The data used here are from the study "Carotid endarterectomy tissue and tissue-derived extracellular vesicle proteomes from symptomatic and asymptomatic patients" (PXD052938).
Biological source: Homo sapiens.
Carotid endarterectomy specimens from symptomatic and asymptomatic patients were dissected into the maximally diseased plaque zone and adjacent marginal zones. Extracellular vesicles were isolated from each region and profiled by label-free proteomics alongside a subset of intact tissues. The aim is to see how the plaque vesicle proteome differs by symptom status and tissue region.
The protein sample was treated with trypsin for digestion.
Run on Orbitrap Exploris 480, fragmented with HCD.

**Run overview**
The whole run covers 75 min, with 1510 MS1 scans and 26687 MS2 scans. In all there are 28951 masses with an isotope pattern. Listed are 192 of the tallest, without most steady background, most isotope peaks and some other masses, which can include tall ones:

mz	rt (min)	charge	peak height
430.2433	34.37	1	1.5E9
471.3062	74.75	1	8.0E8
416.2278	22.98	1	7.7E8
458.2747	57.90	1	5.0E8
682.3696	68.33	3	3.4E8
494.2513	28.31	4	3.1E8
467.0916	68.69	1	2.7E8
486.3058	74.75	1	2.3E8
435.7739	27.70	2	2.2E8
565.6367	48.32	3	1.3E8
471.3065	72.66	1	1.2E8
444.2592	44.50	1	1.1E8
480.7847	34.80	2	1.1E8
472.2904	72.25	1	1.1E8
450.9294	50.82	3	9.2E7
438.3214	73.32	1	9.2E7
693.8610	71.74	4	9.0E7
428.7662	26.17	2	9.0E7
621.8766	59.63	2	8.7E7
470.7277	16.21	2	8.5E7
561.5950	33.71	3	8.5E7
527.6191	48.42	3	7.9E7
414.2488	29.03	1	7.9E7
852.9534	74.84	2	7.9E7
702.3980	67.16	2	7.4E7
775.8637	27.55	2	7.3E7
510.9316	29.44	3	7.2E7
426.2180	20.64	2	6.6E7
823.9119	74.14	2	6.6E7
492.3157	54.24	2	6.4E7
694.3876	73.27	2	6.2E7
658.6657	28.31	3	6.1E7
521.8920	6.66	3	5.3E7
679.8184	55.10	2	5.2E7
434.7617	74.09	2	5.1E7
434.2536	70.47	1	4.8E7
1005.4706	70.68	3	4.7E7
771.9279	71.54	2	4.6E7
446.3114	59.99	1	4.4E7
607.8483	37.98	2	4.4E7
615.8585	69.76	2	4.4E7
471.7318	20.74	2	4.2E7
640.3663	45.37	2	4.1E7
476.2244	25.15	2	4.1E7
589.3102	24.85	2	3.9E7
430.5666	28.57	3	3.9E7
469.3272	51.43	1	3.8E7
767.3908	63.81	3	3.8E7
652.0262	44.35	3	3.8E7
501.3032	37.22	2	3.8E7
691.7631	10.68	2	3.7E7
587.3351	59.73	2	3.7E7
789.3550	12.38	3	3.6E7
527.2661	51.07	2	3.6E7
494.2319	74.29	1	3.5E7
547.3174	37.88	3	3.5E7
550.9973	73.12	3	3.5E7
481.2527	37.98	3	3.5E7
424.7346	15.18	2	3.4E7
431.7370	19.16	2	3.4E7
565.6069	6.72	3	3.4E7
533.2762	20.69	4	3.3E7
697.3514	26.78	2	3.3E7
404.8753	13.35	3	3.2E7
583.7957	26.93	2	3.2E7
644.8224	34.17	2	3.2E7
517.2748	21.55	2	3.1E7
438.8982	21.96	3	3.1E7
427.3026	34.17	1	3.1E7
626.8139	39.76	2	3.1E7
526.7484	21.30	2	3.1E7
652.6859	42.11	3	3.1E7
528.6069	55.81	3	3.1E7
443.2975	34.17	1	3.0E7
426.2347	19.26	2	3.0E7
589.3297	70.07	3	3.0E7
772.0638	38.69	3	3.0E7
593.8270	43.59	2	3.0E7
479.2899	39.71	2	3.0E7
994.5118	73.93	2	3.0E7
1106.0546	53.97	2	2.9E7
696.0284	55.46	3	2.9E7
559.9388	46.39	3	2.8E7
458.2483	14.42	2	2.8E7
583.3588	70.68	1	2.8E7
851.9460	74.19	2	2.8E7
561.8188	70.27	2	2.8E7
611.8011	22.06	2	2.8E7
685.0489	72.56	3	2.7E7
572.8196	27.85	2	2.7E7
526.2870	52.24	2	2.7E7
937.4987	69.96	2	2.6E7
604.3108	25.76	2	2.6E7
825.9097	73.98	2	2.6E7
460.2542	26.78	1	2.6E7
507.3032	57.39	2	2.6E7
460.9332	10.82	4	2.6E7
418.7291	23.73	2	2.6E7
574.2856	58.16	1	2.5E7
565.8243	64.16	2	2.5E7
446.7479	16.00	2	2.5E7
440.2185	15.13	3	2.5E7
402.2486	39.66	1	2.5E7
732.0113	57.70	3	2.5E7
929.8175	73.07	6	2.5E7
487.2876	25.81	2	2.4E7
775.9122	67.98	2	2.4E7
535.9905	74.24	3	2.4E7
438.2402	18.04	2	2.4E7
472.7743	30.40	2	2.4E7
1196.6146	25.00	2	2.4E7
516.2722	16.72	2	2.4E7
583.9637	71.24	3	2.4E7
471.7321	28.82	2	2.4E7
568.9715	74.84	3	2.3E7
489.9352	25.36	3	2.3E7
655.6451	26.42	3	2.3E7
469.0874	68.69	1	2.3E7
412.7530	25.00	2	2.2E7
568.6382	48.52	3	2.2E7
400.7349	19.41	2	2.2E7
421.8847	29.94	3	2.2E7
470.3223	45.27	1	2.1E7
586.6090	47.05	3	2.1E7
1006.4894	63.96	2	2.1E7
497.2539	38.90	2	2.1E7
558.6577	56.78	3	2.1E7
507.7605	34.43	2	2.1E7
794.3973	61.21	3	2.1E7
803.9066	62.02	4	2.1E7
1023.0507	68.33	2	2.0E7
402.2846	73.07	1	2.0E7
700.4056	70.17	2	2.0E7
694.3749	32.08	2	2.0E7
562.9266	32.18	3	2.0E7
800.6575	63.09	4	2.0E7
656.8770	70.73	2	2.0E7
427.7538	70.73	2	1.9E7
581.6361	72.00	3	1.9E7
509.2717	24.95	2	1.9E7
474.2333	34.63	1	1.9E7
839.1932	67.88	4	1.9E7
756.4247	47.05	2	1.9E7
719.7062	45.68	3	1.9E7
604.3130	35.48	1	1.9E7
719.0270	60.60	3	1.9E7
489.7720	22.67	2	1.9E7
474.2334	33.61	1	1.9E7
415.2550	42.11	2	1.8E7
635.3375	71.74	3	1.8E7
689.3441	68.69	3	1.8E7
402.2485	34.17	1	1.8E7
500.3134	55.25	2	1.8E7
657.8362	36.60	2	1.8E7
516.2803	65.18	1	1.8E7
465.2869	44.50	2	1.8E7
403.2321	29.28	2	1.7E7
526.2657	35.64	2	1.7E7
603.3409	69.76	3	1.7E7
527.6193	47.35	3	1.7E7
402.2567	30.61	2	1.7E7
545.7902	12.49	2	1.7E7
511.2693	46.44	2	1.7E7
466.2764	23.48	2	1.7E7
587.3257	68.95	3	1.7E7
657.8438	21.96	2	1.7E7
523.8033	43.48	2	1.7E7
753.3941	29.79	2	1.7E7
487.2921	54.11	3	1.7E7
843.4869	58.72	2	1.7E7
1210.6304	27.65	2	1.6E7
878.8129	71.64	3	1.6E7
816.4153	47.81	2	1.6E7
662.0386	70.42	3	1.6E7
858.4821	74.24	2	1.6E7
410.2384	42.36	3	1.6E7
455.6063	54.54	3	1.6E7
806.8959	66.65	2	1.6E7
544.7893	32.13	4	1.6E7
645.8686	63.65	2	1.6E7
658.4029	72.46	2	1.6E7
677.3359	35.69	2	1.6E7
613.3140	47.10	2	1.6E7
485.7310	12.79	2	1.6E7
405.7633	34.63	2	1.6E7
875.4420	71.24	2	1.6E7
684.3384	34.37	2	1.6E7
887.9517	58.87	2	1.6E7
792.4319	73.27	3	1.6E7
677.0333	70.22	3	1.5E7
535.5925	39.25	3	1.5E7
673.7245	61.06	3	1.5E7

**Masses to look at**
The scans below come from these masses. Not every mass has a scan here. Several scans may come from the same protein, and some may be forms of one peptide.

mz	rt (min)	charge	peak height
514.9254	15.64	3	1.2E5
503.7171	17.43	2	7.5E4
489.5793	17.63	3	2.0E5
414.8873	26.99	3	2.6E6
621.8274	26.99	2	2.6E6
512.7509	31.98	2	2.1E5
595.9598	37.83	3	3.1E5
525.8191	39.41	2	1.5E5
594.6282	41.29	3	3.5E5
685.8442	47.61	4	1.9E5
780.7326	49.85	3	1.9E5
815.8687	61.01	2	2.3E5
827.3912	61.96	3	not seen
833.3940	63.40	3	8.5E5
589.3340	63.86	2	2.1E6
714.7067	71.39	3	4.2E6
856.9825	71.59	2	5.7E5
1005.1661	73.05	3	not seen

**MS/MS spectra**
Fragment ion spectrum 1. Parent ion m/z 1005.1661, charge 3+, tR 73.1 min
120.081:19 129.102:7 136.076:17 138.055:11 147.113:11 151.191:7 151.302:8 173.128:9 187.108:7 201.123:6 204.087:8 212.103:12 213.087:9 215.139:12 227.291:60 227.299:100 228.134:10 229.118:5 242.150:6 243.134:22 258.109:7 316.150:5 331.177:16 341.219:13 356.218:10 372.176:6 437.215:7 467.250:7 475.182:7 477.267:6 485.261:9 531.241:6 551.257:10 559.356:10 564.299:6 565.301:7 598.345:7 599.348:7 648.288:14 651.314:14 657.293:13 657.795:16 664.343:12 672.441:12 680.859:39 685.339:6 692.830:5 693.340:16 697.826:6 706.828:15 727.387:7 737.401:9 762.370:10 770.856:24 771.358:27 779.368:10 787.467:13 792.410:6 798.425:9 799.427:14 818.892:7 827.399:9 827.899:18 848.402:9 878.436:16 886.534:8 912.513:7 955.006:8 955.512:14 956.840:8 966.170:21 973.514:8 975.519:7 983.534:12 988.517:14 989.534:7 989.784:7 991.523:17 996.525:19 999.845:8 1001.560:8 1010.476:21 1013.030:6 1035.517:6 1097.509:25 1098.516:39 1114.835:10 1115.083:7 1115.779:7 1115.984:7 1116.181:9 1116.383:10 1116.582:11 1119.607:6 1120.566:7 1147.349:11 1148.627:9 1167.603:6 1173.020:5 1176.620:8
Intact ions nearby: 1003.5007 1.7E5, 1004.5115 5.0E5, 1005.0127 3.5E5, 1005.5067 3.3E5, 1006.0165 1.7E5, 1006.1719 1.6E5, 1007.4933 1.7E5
What each peak is:
- y12²⁺, 680.859
- b13²⁺+i, 771.358
- b9, 1097.509
- b13²⁺, 770.856
- b8, 1010.476
- Imm-F, 120.081
- b14²⁺+i, 827.899
- Imm-Y, 136.076
- b11²⁺+i, 657.795
- b12²⁺, 706.828
- b11-H2O²⁺, 648.288
- internal VQI, 341.219
- y7, 787.467
- b11²⁺, 657.293
- y6, 672.441
- y5, 559.356
- b14²⁺, 827.399
- y13²⁺, 737.401
- y10, 1148.627
- y9, 1001.560
- y8, 886.534
- internal PDFD, 475.182
- b14-NH3²⁺, 818.892
- b12-H2O²⁺, 697.826
- b5-H2O²⁺, 316.150
Best candidate: YNRQSM[+15.9949]TLSSEVQIPDFDVDLGTILR [90%]
Another precursor seems to contribute: ELLELEALSM[+15.9949]AVESTGTAK (2+), giving y1 147.113, b2 243.134, b3 356.218, y5 477.267, b4 485.261, y6 564.299, b5 598.345, y7 693.340, b6 727.387, y8 792.410, b7 798.425

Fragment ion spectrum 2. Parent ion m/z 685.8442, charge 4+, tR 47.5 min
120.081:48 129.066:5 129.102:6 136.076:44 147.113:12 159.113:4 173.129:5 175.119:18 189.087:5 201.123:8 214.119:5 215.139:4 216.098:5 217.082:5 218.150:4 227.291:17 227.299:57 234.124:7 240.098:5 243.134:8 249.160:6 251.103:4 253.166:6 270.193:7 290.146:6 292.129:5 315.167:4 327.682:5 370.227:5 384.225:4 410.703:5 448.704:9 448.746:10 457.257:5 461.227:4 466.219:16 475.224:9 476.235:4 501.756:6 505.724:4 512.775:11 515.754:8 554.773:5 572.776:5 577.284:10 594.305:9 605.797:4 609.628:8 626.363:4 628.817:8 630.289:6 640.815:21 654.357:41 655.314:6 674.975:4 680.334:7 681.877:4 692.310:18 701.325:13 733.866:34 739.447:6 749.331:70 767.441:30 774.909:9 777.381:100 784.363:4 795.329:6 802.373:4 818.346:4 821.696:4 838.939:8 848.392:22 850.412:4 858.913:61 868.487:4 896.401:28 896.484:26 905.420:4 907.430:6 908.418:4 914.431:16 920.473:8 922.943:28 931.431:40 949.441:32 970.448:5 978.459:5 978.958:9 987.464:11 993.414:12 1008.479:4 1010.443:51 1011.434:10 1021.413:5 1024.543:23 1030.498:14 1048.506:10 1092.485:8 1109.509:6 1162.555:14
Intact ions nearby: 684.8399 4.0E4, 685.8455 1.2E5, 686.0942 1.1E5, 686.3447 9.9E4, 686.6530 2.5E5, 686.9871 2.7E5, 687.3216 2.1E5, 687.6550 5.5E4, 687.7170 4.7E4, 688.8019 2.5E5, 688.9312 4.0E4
What each peak is:
- y13²⁺, 777.381
- y14²⁺, 858.913
- Imm-Y, 136.076
- b6, 654.357
- y12²⁺, 733.866
- b7, 767.441
- y15²⁺, 922.943
- b8, 896.484
- b9, 1024.543
- y10²⁺, 640.815
- y1, 175.119
- y15-NH3²⁺, 914.431
- b9²⁺, 512.775
- y16²⁺, 987.464
- b8²⁺, 448.746
- y16-NH3²⁺, 978.958
- b10²⁺, 594.305
- b11-H2O²⁺, 628.817
- internal EI, 243.134
- b2, 270.193
- y2, 290.146
- b2-NH3, 253.166
- a7, 739.447
- y8²⁺, 554.773
- b6²⁺, 327.682
- y16-H2O²⁺, 978.459
- internal QY, 292.129
- b7²⁺, 384.225
- a6, 626.363
- a8, 868.487
- internal EI-CO, 215.139
- internal YS, 251.103
Best candidate: LRPTGEIEQYSVSATYELQREDR [99%]

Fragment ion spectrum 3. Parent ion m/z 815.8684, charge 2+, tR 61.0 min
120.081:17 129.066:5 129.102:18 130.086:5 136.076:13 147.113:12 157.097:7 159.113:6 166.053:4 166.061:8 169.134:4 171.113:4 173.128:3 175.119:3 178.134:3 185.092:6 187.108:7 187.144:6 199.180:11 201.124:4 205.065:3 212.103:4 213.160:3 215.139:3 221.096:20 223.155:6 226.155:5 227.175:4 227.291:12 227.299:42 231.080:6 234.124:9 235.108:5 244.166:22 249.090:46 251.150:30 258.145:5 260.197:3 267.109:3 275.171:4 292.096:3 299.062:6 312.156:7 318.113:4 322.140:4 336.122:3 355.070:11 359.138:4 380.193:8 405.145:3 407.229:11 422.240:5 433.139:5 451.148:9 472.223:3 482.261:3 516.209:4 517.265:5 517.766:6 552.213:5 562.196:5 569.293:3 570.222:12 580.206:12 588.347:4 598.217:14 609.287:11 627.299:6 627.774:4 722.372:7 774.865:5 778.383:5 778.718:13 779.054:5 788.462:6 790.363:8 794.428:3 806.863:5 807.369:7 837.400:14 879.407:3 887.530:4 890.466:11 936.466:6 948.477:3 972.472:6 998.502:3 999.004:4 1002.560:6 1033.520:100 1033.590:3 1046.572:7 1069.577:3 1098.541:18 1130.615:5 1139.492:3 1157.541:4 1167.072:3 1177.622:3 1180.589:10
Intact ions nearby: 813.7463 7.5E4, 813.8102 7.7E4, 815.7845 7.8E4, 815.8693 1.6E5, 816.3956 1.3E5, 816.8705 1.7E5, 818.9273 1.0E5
What each peak is:
- y9, 1033.520
- b2, 249.090
- y2, 244.166
- a2, 221.096
- y1-H2O, 129.102
- Imm-F, 120.081
- b5, 598.217
- y7, 837.400
- Imm-Y, 136.076
- a5, 570.222
- y1, 147.113
- b5-H2O, 580.206
- y5, 609.287
- y3, 407.229
- y10, 1180.589
- b4, 451.148
- parent-H2O²⁺+i, 807.369
- y6, 722.372
- internal PVD, 312.156
- internal PVDLSD, 627.299
- y9²⁺+i, 517.766
- y8, 936.466
- b2-H2O, 231.080
- b2-CH4SO, 185.092
- y9²⁺, 517.265
- parent-H2O²⁺, 806.863
- y1-NH3, 130.086
- y2-H2O, 226.155
- b4-H2O, 433.139
- internal LS, 201.124
- b3-H2O, 318.113
- b3, 336.122
- internal LS-CO, 173.128
Best candidate: M[+15.9949]TSN[+0.9840]FPVDLSDYPK [99%]

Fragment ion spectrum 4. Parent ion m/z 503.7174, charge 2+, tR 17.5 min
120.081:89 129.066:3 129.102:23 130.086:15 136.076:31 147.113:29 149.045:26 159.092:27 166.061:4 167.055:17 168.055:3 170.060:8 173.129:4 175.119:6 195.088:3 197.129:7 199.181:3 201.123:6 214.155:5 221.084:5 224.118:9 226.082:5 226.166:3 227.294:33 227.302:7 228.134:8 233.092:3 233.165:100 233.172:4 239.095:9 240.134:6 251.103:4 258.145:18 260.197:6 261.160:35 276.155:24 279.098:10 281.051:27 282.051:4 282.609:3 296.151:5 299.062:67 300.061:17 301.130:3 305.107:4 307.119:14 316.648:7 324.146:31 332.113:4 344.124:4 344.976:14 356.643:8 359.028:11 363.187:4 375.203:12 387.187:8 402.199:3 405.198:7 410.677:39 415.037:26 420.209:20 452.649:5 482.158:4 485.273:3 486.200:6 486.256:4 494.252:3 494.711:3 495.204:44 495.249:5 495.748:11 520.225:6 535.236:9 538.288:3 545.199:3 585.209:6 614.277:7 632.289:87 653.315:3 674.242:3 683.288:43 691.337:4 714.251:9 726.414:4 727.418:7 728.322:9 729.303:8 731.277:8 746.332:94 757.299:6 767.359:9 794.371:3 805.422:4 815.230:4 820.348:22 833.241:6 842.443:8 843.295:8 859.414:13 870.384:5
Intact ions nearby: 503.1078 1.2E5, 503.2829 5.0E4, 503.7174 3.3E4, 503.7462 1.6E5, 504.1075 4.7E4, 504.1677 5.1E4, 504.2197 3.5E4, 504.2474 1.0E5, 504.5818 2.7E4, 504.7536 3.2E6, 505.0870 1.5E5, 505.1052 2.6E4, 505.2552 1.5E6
What each peak is:
- parent-NH3²⁺, 495.204
- y5, 683.288
- y6²⁺, 410.677
- Imm-Y, 136.076
- b2, 324.146
- y1, 147.113
- Imm-W, 159.092
- y2, 276.155
- y1-H2O, 129.102
- y6, 820.348
- y2-H2O, 258.145
- y1-NH3, 130.086
- b5, 731.277
- y3-H2O, 387.187
- y3, 405.198
- y4, 520.225
- a2, 296.151
- parent-H2O²⁺, 494.711
- internal HYDE, 545.199
Best candidate: WHYDEEK [99%]

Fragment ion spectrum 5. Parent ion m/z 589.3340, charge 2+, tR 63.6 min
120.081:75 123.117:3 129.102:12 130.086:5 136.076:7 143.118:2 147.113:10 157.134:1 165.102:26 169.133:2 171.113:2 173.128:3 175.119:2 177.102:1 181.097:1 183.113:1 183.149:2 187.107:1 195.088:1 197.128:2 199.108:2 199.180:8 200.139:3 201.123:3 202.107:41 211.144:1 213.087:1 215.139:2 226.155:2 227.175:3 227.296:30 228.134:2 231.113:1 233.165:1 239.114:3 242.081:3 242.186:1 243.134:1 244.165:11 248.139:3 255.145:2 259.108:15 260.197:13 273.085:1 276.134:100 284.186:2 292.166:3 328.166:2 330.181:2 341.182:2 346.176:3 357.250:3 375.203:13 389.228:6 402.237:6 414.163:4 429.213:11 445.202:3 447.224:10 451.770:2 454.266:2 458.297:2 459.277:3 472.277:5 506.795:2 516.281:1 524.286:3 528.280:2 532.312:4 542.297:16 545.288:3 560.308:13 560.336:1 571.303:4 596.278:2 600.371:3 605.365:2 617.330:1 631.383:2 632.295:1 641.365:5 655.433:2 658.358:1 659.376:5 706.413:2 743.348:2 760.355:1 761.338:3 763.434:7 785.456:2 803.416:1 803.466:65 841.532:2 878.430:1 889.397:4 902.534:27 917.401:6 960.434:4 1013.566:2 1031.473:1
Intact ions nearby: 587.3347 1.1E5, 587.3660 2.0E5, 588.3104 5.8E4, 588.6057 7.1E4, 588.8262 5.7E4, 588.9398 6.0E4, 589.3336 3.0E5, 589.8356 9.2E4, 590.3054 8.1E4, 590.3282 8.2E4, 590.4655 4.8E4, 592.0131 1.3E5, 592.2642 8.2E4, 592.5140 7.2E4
What each peak is:
- b2, 276.134
- Imm-F, 120.081
- y7, 803.466
- y8, 902.534
- b2-NH3, 259.108
- b3, 375.203
- internal PTFTI, 560.308
- y1-H2O, 129.102
- y2, 244.165
- y1, 147.113
- internal PTFT, 447.224
- y7²⁺, 402.237
- y1-NH3, 130.086
- internal QV-CO, 200.139
- a2, 248.139
- internal PTF, 346.176
- y3, 357.250
- internal QV, 228.134
- y9-NH3, 1013.566
- internal TI, 215.139
- internal PT-CO, 171.113
- y7-H2O, 785.456
- y6, 706.413
- y9-H2O²⁺, 506.795
- y2-H2O, 226.155
- internal PTF-H2O, 328.166
- y5, 605.365
- y8²⁺, 451.770
- internal VP-CO, 169.133
- internal VP, 197.128
- internal PT, 199.108
- y4, 458.297
- internal IP-CO, 183.149
- internal PT-H2O, 181.097
- internal IP, 211.144
- b7-H2O, 803.416
Best candidate: FQVPTFTIPK [99%]

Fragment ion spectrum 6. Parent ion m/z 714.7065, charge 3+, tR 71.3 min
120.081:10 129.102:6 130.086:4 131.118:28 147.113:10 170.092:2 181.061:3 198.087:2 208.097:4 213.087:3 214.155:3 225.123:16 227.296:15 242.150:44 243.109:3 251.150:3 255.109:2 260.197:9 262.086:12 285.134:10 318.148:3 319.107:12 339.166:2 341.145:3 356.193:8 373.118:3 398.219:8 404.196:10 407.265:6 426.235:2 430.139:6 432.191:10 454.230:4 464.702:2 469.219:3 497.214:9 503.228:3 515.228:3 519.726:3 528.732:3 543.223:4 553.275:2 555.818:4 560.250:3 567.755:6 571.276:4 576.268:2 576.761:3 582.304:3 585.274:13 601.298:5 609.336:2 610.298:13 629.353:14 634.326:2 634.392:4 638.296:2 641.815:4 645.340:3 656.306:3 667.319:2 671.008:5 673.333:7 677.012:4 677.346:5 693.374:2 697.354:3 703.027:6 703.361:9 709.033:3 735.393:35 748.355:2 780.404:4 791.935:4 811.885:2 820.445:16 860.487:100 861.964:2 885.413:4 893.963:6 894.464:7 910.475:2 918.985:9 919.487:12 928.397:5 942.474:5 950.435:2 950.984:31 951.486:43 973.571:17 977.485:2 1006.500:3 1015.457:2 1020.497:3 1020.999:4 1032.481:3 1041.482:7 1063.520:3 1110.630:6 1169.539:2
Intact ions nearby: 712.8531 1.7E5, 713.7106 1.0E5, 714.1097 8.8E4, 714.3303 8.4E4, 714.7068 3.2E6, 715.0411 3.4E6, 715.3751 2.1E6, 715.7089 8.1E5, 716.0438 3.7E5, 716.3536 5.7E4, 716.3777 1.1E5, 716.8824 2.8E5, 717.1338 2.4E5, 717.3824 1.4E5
What each peak is:
- y7, 860.487
- b2, 242.150
- y16²⁺+i, 951.486
- y12²⁺, 735.393
- y16²⁺, 950.984
- y8, 973.571
- b2-NH3, 225.123
- y14²⁺, 820.445
- y10²⁺, 629.353
- b10²⁺, 585.274
- internal PDFHI, 610.298
- y16-CH4SO²⁺+i, 919.487
- internal NM[+15.9949]G, 319.107
- internal NM[+15.9949], 262.086
- y1, 147.113
- Imm-F, 120.081
- internal FH, 285.134
- internal NM[+15.9949]GL, 432.191
- y2, 260.197
- y16-CH4SO²⁺, 918.985
- internal PDFH, 497.214
- b3, 356.193
- internal FHI, 398.219
- b6, 673.333
- y15²⁺+i, 894.464
- y1-H2O, 129.102
- y9, 1110.630
- y15²⁺, 893.963
- y3, 407.265
- y17³⁺+i, 677.346
- internal PENLF, 601.298
- y16-NH3²⁺, 942.474
- y1-NH3, 130.086
- y9²⁺, 555.818
- internal IPEN, 454.230
- b8, 885.413
- y13²⁺, 791.935
- y5, 634.392
- y17³⁺, 677.012
- b11²⁺, 641.815
- b5-NH3, 543.223
- internal PD, 213.087
- a2, 214.155
- b4, 503.228
- parent-NH3³⁺, 709.033
- internal M[+15.9949]GL, 318.148
- b9, 1032.481
- internal QN, 243.109
- y17-NH3²⁺, 1006.500
- internal PEN, 341.145
- b5, 560.250
- internal HI, 251.150
- b10-NH3²⁺, 576.761
- b6-NH3, 656.306
- a6, 645.340
- y15-CH4SO²⁺, 861.964
- b3-NH3, 339.166
- b14²⁺, 811.885
- b6-CH4SO, 609.336
- b10-H2O²⁺, 576.268
- b10, 1169.539
- parent-CH4SO³⁺, 693.374
- b9-NH3, 1015.457
- y16³⁺, 634.326
Best candidate: LQNM[+15.9949]GLPDFHIPENLFLK [99%]

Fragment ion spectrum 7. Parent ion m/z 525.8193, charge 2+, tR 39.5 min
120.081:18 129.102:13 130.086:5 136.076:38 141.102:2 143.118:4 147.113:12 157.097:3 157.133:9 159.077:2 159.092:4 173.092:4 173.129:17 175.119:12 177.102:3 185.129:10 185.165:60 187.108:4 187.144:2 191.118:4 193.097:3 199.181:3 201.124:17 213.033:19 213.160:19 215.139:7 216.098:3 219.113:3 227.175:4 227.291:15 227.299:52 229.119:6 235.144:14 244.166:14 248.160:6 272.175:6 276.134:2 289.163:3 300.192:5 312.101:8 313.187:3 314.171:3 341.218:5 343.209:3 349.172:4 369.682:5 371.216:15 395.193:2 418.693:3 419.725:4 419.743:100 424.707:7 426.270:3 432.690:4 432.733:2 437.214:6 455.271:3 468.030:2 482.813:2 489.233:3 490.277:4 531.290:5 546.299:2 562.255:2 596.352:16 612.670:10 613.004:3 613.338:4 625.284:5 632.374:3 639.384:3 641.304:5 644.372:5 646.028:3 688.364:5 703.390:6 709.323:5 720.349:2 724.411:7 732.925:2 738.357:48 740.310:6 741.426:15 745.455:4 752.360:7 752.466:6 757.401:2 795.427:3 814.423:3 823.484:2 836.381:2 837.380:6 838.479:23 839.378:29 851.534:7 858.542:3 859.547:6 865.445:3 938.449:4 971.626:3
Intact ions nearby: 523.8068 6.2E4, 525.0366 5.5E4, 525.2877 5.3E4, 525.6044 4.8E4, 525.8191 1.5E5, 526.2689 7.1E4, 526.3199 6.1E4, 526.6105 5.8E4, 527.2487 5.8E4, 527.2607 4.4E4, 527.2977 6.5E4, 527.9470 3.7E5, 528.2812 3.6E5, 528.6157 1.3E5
What each peak is:
- y7²⁺, 419.743
- a2, 185.165
- y7, 838.479
- b2, 213.160
- y6²⁺, 371.216
- y6, 741.426
- y1, 175.119
- y4, 531.290
- y5, 644.372
- y2, 289.163
Best candidate: VIPPLIENR [99%]

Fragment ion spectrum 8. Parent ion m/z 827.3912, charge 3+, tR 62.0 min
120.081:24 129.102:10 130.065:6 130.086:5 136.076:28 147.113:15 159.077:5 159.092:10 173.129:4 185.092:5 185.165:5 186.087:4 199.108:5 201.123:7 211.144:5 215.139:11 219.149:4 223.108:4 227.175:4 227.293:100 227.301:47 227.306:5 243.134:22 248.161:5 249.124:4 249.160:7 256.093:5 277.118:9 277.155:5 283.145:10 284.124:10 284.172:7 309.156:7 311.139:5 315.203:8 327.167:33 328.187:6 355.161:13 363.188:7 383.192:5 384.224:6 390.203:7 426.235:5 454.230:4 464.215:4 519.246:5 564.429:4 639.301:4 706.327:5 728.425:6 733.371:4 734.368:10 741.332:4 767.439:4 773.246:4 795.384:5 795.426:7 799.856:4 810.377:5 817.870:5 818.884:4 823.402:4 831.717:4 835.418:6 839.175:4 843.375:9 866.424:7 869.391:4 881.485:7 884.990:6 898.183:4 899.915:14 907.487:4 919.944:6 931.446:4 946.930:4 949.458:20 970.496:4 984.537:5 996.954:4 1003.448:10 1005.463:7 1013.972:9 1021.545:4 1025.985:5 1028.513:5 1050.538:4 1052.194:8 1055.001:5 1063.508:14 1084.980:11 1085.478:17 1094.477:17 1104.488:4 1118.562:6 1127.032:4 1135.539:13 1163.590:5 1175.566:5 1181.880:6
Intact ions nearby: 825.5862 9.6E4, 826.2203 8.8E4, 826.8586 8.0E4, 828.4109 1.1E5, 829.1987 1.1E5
What each peak is:
- a4, 327.167
- Imm-Y, 136.076
- y10, 1094.477
- y1, 147.113
- y16²⁺, 899.915
- y19²⁺, 1063.508
- b4, 355.161
- y1-H2O, 129.102
- y15²⁺, 843.375
- y18²⁺, 1013.972
- b8, 795.426
- y2, 284.172
- y18-NH3²⁺, 1005.463
- y19-NH3²⁺, 1055.001
- a5, 426.235
- b3, 256.093
- y1-NH3, 130.086
- b5, 454.230
- y14²⁺, 799.856
Best candidate: AD[-18.0106]SVVDLLSYNVQGSGETTYDHK [20%] or ADS[-18.0106]VVDLLSYNVQGSGETTYDHK [15%] or another sequence or form [65%]
Too few site-determining ions to place the modification firmly.

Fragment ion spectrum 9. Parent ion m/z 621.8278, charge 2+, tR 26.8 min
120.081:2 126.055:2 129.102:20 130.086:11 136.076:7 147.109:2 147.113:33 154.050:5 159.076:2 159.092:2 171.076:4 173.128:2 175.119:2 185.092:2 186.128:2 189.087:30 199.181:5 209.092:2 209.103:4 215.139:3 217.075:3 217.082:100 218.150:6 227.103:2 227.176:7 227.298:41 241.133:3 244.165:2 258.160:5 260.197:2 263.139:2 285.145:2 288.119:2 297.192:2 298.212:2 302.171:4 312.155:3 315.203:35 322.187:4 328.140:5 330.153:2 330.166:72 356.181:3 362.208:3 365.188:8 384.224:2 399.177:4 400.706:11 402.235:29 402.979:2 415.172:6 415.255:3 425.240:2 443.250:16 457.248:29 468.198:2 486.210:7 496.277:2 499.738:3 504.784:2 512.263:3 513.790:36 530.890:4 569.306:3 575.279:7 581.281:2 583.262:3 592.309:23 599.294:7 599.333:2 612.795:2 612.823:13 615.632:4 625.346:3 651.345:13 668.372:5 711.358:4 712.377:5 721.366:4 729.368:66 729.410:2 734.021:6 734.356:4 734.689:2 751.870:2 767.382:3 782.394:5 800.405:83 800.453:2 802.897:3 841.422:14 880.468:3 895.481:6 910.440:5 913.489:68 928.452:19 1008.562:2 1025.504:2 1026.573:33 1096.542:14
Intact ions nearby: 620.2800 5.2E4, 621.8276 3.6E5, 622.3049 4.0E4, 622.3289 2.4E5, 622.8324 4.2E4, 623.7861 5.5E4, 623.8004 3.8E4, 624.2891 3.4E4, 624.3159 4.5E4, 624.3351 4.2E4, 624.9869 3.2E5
What each peak is:
- b2, 217.082
- y7, 800.405
- b3, 330.166
- y8, 913.489
- y6, 729.368
- y9²⁺, 513.790
- y3, 315.203
- y1, 147.113
- y9, 1026.573
- a2, 189.087
- y8²⁺, 457.248
- y4, 402.235
- y5, 592.309
- y1-H2O, 129.102
- b8, 928.452
- b4, 443.250
- b10, 1096.542
- b7, 841.422
- b6, 651.345
- parent-H2O²⁺, 612.823
- y1-NH3, 130.086
- y7²⁺, 400.706
- y6²⁺, 365.188
- y5-NH3, 575.279
- internal IL, 227.176
- internal AHW[+3.9949]S, 486.210
- y8-H2O, 895.481
- internal HW[+3.9949]S, 415.172
- y2, 218.150
- internal IL-CO, 199.181
- b8-H2O, 910.440
- internal HW[+3.9949], 328.140
- y7-H2O, 782.394
- internal LAH, 322.187
- internal AHW[+3.9949], 399.177
- y6-H2O, 711.358
- a3, 302.171
- internal AH, 209.103
- a4, 415.255
- b3-H2O, 312.155
- internal LAHW[+3.9949], 512.263
- y6-H2O²⁺, 356.181
- y10-H2O²⁺, 569.306
- y4-H2O, 384.224
- b9, 1025.504
- y3-H2O, 297.192
- internal SP, 185.092
- y9-H2O²⁺, 504.784
- b5-H2O, 496.277
- y9-H2O, 1008.562
- internal ILA, 298.212
- Imm-W, 159.092
- b4-H2O, 425.240
Best candidate: SEILAHW[+3.9949]SPAK [90%]

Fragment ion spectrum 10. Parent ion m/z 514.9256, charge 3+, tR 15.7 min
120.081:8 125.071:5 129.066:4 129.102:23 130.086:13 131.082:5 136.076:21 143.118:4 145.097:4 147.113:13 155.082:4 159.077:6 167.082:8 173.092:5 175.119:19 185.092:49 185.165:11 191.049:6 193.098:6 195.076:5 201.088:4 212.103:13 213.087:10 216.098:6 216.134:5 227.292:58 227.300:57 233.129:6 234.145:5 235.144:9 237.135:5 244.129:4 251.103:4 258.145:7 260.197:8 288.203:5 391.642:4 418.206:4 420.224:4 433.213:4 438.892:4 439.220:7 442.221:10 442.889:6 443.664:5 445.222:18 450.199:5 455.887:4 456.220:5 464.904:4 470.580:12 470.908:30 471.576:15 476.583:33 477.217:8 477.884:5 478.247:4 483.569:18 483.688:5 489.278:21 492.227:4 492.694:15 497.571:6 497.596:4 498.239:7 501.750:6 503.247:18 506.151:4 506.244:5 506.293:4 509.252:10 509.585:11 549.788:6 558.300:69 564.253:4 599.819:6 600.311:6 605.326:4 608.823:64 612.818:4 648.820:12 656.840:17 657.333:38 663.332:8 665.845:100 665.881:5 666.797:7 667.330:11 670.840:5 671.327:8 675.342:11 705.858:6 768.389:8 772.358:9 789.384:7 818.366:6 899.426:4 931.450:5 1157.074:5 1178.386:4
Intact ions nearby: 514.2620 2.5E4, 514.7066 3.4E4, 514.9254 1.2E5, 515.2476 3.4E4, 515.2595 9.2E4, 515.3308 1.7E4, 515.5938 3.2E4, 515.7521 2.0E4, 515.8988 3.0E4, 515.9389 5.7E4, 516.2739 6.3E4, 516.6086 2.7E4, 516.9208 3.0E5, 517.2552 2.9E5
What each peak is:
- y12²⁺, 665.845
- y10²⁺, 558.300
- y11²⁺, 608.823
- a2, 185.092
- y6-H2O, 657.333
- y13³⁺, 476.583
- y4, 489.278
- y1, 175.119
- y12-H2O²⁺, 656.840
- parent-NH3³⁺+i, 509.585
- y6, 675.342
- b2, 213.087
- parent-NH3³⁺, 509.252
- y7-NH3, 772.358
- y7, 789.384
- y13-NH3²⁺, 705.858
- y5-H2O, 600.311
- y10-NH3²⁺, 549.788
- y11-H2O²⁺, 599.819
- y2, 288.203
- b2-H2O, 195.076
Best candidate: DPNTGRLNGESNLR [99%]

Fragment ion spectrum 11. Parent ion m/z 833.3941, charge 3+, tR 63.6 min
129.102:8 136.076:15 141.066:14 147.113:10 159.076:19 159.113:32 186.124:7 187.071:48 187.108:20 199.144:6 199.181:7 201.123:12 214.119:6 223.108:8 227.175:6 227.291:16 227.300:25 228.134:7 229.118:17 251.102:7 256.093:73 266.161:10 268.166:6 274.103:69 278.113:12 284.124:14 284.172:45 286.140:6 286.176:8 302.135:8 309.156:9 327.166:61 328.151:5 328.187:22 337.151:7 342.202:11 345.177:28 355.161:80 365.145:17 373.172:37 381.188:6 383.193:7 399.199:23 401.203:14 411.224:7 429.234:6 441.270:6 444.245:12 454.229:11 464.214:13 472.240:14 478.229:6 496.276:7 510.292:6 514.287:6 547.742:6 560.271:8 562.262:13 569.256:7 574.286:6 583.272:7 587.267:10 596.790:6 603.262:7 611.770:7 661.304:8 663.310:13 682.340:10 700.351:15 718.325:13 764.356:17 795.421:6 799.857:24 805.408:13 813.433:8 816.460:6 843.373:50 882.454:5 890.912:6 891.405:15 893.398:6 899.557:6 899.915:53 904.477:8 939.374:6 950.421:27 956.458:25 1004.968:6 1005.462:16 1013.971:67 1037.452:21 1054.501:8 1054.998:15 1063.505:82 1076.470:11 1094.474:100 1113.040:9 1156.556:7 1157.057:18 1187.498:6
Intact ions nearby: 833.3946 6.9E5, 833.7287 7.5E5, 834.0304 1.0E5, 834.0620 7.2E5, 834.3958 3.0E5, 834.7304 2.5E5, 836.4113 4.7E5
What each peak is:
- y10, 1094.474
- y19²⁺, 1063.505
- b4-H2O, 355.161
- b3-H2O, 256.093
- b3, 274.103
- y18²⁺, 1013.971
- y16²⁺, 899.915
- y15²⁺, 843.373
- b2, 187.071
- y2, 284.172
- b4, 373.172
- internal SV-CO, 159.113
- a4, 345.177
- y8, 950.421
- y17²⁺, 956.458
- y14²⁺, 799.857
- y3, 399.199
- internal VDL, 328.187
- y9, 1037.452
- internal SV, 187.108
- a2, 159.076
- y21²⁺+i, 1157.057
- internal SYN, 365.145
- y6, 764.356
- internal DL, 229.118
- y18-NH3²⁺, 1005.462
- y16-NH3²⁺, 891.405
- Imm-Y, 136.076
- b7, 700.351
- y19-NH3²⁺, 1054.998
- internal DSVV, 401.203
- b5, 472.240
- internal DSV-H2O, 284.124
- internal SYNV, 464.214
- y4, 562.262
- y13²⁺, 718.325
- y5, 663.310
- internal LS, 201.123
- internal YN, 278.113
- a5, 444.245
- internal DLL, 342.202
- y10-H2O, 1076.470
- b5-H2O, 454.229
- y1, 147.113
- y2-H2O, 266.161
- b7-H2O, 682.340
- b6, 587.267
- y20²⁺, 1113.040
- y12²⁺, 661.304
- y1-H2O, 129.102
- internal SVV, 286.176
- b8, 813.433
- internal SY-CO, 223.108
- y19-H2O²⁺, 1054.501
- internal DSV, 302.135
- y21²⁺, 1156.556
- b6-H2O, 569.256
- internal SY, 251.102
- y11²⁺, 611.770
- y11-NH3²⁺, 603.262
- internal NV-CO, 186.124
- internal VQ, 228.134
- internal LL-CO, 199.181
- internal VDLL, 441.270
- internal NV, 214.119
- y10²⁺, 547.742
- y16-H2O²⁺, 890.912
- internal VV, 199.144
- y3-H2O, 381.188
- internal LSYN, 478.229
- y7, 893.398
- y18-H2O²⁺, 1004.968
- b8-H2O, 795.421
- internal LL, 227.175
- internal DLLS, 429.234
- internal SVV-H2O, 268.166
- b9-H2O, 882.454
Best candidate: ADSVVDLLSYNVQGSGETTYDHK [99%]

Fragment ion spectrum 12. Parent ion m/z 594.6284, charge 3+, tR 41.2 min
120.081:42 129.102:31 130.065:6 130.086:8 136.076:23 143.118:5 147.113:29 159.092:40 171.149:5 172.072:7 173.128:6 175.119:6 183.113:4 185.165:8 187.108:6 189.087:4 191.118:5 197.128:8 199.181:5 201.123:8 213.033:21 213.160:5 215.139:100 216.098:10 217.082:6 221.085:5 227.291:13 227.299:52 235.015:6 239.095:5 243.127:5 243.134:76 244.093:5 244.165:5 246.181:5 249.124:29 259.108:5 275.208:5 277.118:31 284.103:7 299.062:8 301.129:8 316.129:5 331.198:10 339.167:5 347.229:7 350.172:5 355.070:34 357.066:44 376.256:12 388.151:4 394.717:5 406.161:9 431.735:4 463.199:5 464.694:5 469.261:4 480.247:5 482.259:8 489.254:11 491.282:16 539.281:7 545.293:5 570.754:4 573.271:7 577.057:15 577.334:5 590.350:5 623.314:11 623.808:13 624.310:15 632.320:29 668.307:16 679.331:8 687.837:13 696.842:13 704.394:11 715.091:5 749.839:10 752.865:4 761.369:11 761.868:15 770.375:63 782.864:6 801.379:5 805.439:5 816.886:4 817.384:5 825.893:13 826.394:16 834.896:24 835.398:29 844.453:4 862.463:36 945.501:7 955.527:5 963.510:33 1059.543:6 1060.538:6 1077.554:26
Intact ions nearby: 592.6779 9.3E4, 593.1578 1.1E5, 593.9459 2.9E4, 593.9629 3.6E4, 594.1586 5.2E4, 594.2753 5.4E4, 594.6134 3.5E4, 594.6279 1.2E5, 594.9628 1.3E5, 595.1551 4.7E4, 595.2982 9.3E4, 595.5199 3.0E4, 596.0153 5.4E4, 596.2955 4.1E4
What each peak is:
- a2, 215.139
- b2, 243.134
- y13²⁺, 770.375
- Imm-F, 120.081
- Imm-W, 159.092
- y8, 862.463
- y9, 963.510
- y1-H2O, 129.102
- internal EF, 277.118
- y14²⁺+i, 835.398
- internal EF-CO, 249.124
- y11²⁺, 632.320
- y1, 147.113
- y10, 1077.554
- y14²⁺, 834.896
- y14-H2O²⁺+i, 826.394
- y4, 491.282
- y11-NH3²⁺+i, 624.310
- y13-NH3²⁺, 761.868
- y12-H2O²⁺, 687.837
- y14-H2O²⁺, 825.893
- y11-NH3²⁺, 623.808
- y12²⁺, 696.842
- y3, 376.256
- y13-H2O²⁺, 761.369
- y11-H2O²⁺, 623.314
- y6, 704.394
- internal NT, 216.098
- internal EFE, 406.161
- y1-NH3, 130.086
- y9²⁺, 482.259
- internal WN, 301.129
- y9-H2O, 945.501
- y10²⁺, 539.281
- y10-H2O+i, 1060.538
- y10-H2O, 1059.543
- internal DT, 217.082
- y5, 590.350
- internal EF-H2O, 259.108
- y7, 805.439
- internal EW, 316.129
- y2, 275.208
- internal FEW, 463.199
- y8²⁺, 431.735
- y8-H2O, 844.453
- internal DT-CO, 189.087
- internal EFE-H2O, 388.151
Best candidate: IEFEWNTGTNVDTKK [99%]

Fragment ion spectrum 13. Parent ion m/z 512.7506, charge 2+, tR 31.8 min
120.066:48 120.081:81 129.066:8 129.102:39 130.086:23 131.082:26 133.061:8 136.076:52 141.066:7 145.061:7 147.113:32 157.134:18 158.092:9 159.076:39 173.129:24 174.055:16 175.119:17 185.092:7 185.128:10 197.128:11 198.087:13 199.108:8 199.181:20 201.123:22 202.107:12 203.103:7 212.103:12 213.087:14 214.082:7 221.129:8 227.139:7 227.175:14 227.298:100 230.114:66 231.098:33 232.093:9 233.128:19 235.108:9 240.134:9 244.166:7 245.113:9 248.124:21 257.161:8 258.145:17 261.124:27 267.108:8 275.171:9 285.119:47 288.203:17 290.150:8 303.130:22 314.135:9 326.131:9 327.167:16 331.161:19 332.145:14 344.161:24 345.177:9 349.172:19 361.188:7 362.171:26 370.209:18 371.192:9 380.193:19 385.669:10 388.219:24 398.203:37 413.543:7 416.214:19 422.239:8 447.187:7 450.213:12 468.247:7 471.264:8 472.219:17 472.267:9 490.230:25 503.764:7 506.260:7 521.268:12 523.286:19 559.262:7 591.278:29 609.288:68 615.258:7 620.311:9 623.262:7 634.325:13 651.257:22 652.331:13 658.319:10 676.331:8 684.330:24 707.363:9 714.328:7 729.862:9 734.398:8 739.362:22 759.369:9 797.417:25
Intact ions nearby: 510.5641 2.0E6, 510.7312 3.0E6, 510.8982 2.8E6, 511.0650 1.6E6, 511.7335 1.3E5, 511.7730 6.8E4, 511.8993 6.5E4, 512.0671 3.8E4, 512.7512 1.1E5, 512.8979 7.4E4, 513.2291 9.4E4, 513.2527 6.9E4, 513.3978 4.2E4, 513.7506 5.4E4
What each peak is:
- y5, 609.288
- y2-H2O, 230.114
- Imm-Y, 136.076
- y1, 120.066
- b4-H2O, 285.119
- b2, 159.076
- b5-H2O, 398.203
- y2-NH3, 231.098
- y5-H2O, 591.278
- a2, 131.082
- internal PYT, 362.171
- internal PYTQ, 490.230
- a5, 388.219
- internal PYT-H2O, 344.161
- b4, 303.130
- y2, 248.124
- b5, 416.214
- y3-H2O, 331.161
- y3, 349.172
- internal GSL, 258.145
- y3-NH3, 332.145
- b3-H2O, 198.087
- b7-H2O, 658.319
- b8-H2O, 759.369
- internal SGSL, 345.177
- internal SGS, 232.093
- internal GSL-H2O, 240.134
- b7, 676.331
- internal SGS-H2O, 214.082
- b2-H2O, 141.066
Best candidate: ASGSLPYTQT [99%]

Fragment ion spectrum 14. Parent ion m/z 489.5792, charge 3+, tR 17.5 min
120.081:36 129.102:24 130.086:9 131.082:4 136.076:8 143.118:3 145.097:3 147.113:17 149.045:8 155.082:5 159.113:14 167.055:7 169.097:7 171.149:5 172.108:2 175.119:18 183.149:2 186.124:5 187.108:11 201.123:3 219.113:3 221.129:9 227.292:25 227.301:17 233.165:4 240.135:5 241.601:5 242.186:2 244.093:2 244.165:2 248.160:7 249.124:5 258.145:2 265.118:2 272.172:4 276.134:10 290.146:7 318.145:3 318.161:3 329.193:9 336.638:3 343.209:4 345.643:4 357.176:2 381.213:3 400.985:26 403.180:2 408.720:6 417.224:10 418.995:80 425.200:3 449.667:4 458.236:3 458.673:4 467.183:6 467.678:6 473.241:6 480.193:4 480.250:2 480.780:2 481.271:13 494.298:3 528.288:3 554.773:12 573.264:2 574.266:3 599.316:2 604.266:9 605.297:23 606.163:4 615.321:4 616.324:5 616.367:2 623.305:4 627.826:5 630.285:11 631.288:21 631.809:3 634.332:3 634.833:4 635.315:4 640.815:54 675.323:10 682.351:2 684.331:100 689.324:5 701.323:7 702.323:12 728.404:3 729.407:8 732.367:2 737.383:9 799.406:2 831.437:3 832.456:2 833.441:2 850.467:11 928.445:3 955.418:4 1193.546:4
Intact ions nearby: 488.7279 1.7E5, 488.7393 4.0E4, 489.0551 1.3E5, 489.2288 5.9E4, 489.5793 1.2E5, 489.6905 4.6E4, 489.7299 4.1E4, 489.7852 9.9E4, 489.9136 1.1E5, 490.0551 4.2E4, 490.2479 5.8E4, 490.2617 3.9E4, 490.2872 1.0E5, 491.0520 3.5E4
Against scan 2, this peptide measures about 1273.63 Da lighter. Recurring here: that scan's y1, y2, y8²⁺ and y10²⁺.
What each peak is:
- y11²⁺, 684.331
- y10²⁺, 640.815
- y9²⁺, 605.297
- y1, 175.119
- a2, 159.113
- y8²⁺, 554.773
- b2, 187.108
- y11-H2O²⁺, 675.323
- Imm-Y, 136.076
- y2, 290.146
- b2-H2O, 169.097
- y6²⁺, 408.720
- y7²⁺, 473.241
- b3-H2O, 240.135
- y10-H2O²⁺, 631.809
- y7-NH3, 928.445
- b3, 258.145
- y6-NH3, 799.406
Best candidate: VSATYELQREDR [99%]

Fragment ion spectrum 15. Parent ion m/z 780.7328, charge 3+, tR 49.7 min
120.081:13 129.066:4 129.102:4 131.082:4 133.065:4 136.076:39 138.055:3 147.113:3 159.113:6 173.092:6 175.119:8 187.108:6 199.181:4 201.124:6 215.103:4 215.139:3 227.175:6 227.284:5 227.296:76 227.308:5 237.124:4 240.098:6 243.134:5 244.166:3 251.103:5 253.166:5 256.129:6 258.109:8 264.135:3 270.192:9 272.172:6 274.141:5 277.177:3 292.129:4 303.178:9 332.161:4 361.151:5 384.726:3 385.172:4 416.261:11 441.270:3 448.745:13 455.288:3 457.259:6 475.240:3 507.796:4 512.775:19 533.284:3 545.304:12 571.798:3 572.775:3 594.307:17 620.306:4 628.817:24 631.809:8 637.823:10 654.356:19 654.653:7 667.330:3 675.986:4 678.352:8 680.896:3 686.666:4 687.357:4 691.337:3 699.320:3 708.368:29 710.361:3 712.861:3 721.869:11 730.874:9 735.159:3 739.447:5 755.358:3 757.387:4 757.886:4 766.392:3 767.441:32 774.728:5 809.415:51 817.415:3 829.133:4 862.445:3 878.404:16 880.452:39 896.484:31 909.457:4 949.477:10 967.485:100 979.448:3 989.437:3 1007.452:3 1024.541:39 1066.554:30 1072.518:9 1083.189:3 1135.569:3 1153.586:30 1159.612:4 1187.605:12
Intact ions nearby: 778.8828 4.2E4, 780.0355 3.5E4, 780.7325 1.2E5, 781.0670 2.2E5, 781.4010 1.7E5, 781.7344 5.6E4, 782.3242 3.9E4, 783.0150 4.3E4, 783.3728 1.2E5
Relative to scan 2, this peptide measures about 400.17 Da lighter. The peaks in common include scan 2's b6, b7, b8, b8²⁺, b9, b9²⁺, b10²⁺ and y1.
What each peak is:
- y8, 967.485
- y6, 809.415
- y7, 880.452
- Imm-Y, 136.076
- b9, 1024.541
- b7, 767.441
- b8, 896.484
- y9, 1066.554
- y10, 1153.586
- y5, 708.368
- b11-H2O²⁺, 628.817
- b6, 654.356
- b9²⁺, 512.775
- b10²⁺, 594.307
- b8²⁺, 448.745
- y4, 545.304
- b10, 1187.605
- b13-H2O²⁺, 721.869
- y3, 416.261
- y8-H2O, 949.477
- b11²⁺, 637.823
- b2, 270.192
- b13²⁺, 730.874
- y2, 303.178
- y1, 175.119
- b12-H2O²⁺, 678.352
- internal EQ, 258.109
- internal EQ-H2O, 240.098
- internal PTG, 256.129
- internal SV-CO, 159.113
- internal AT, 173.092
- internal SV, 187.108
- parent-H2O³⁺, 774.728
- b2-NH3, 253.166
- internal YS, 251.103
- internal SVS, 274.141
- internal EI, 243.134
- a7, 739.447
- b12²⁺, 687.357
- internal PTGE, 385.172
- b14-H2O²⁺+i, 757.886
- a10, 1159.612
- b14-H2O²⁺, 757.387
- internal QY, 292.129
- y7-H2O, 862.445
- b14²⁺, 766.392
- internal QY-CO, 264.135
- internal EI-CO, 215.139
- y10-H2O, 1135.569
- y5-NH3, 691.337
- y8-H2O²⁺, 475.240
Best candidate: LRPTGEIEQYSVSATYELQR [99%]

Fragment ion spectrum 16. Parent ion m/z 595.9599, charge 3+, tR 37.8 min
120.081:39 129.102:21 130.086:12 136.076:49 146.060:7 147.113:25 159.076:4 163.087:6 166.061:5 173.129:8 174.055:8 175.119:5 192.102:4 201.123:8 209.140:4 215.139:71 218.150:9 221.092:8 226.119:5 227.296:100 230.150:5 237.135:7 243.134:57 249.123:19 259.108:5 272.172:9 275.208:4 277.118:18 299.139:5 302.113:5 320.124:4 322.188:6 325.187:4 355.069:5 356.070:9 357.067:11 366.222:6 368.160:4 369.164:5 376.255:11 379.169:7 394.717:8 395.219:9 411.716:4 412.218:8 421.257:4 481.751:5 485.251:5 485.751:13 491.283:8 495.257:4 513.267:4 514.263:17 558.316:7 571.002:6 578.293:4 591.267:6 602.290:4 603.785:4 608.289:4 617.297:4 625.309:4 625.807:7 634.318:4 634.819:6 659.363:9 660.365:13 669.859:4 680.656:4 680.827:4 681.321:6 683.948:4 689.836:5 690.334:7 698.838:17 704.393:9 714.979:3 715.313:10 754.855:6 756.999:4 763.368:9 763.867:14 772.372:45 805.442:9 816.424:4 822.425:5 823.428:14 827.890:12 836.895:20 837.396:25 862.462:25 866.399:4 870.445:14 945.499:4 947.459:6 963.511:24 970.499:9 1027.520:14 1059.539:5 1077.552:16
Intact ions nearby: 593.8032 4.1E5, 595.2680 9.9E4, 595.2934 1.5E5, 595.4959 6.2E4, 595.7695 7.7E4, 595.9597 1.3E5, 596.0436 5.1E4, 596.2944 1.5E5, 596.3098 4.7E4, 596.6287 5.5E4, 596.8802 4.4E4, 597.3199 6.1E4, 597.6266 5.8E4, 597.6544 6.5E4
Relative to scan 12, the neutral mass is about 3.99 Da heavier. Shared peaks include that scan's y2, y3, y4, y6, y7, y8, y9 and y10. Moved by the same mass, divided by the ion's charge: scan 12's y11²⁺ to 634.318, y12²⁺ to 698.838, y13²⁺ to 772.372, y14²⁺ to 836.895.
What each peak is:
- a2, 215.139
- b2, 243.134
- y13²⁺, 772.372
- Imm-F, 120.081
- y8, 862.462
- y1, 147.113
- y14²⁺+i, 837.396
- y9, 963.511
- y1-H2O, 129.102
- y14²⁺, 836.895
- internal EF-CO, 249.123
- internal EF, 277.118
- y12²⁺, 698.838
- y10, 1077.552
- y13-NH3²⁺, 763.867
- y14-H2O²⁺, 827.890
- y1-NH3, 130.086
- y3, 376.255
- y7, 805.442
- y6, 704.393
- y13-H2O²⁺, 763.368
- y4, 491.283
- y12-H2O²⁺+i, 690.334
- y11-NH3²⁺, 625.807
- y11²⁺+i, 634.819
- internal TK, 230.150
- y10-H2O, 1059.539
- internal EF-H2O, 259.108
- internal EW[+3.9949]-H2O, 302.113
- y12-H2O²⁺, 689.836
- y9-H2O, 945.499
- y11²⁺, 634.318
- internal EW[+3.9949], 320.124
- y11-H2O²⁺, 625.309
- internal TG, 159.076
- y2, 275.208
Best candidate: IEFEW[+3.9949]NTGTNVDTKK [90%]

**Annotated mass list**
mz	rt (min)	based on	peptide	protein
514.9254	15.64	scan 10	DPNTGRLNGESNLR	APOB
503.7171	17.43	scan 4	WHYDEEK	APOB
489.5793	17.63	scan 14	VSATYELQREDR	APOB
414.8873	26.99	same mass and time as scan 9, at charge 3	SEILAHW[+3.9949]SPAK	APOB
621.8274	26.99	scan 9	SEILAHW[+3.9949]SPAK	APOB
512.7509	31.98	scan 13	ASGSLPYTQT	APOB
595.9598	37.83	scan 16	IEFEW[+3.9949]NTGTNVDTKK	APOB
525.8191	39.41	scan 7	VIPPLIENR	APOB
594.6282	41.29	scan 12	IEFEWNTGTNVDTKK	APOB
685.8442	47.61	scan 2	LRPTGEIEQYSVSATYELQREDR	APOB
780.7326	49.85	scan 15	LRPTGEIEQYSVSATYELQR	APOB
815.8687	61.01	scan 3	M[+15.9949]TSN[+0.9840]FPVDLSDYPK	APOB
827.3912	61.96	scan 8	AD[-18.0106]SVVDLLSYNVQGSGETTYDHK (only a guess)	APOB, if the peptide is right
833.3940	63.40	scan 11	ADSVVDLLSYNVQGSGETTYDHK	APOB
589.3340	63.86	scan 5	FQVPTFTIPK	APOB
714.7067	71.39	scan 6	LQNM[+15.9949]GLPDFHIPENLFLK	APOB
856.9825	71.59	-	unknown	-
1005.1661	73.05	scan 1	YNRQSM[+15.9949]TLSSEVQIPDFDVDLGTILR	APOB

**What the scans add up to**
- Scans 1, 2, 3, 4, 5, 6, 7, 9, 10, 11, 12, 13, 14, 15 and 16: 14 peptides of Apolipoprotein B-100 (APOB, P04114). These scans cover residues 952-960, 1005-1027, 1053-1078, 1135-1145, 1167-1202, 1241-1250, 1263-1280, 1335-1344, 1393-1415 and 1508-1521 of its 4563 residues. Scan 8 may belong here too.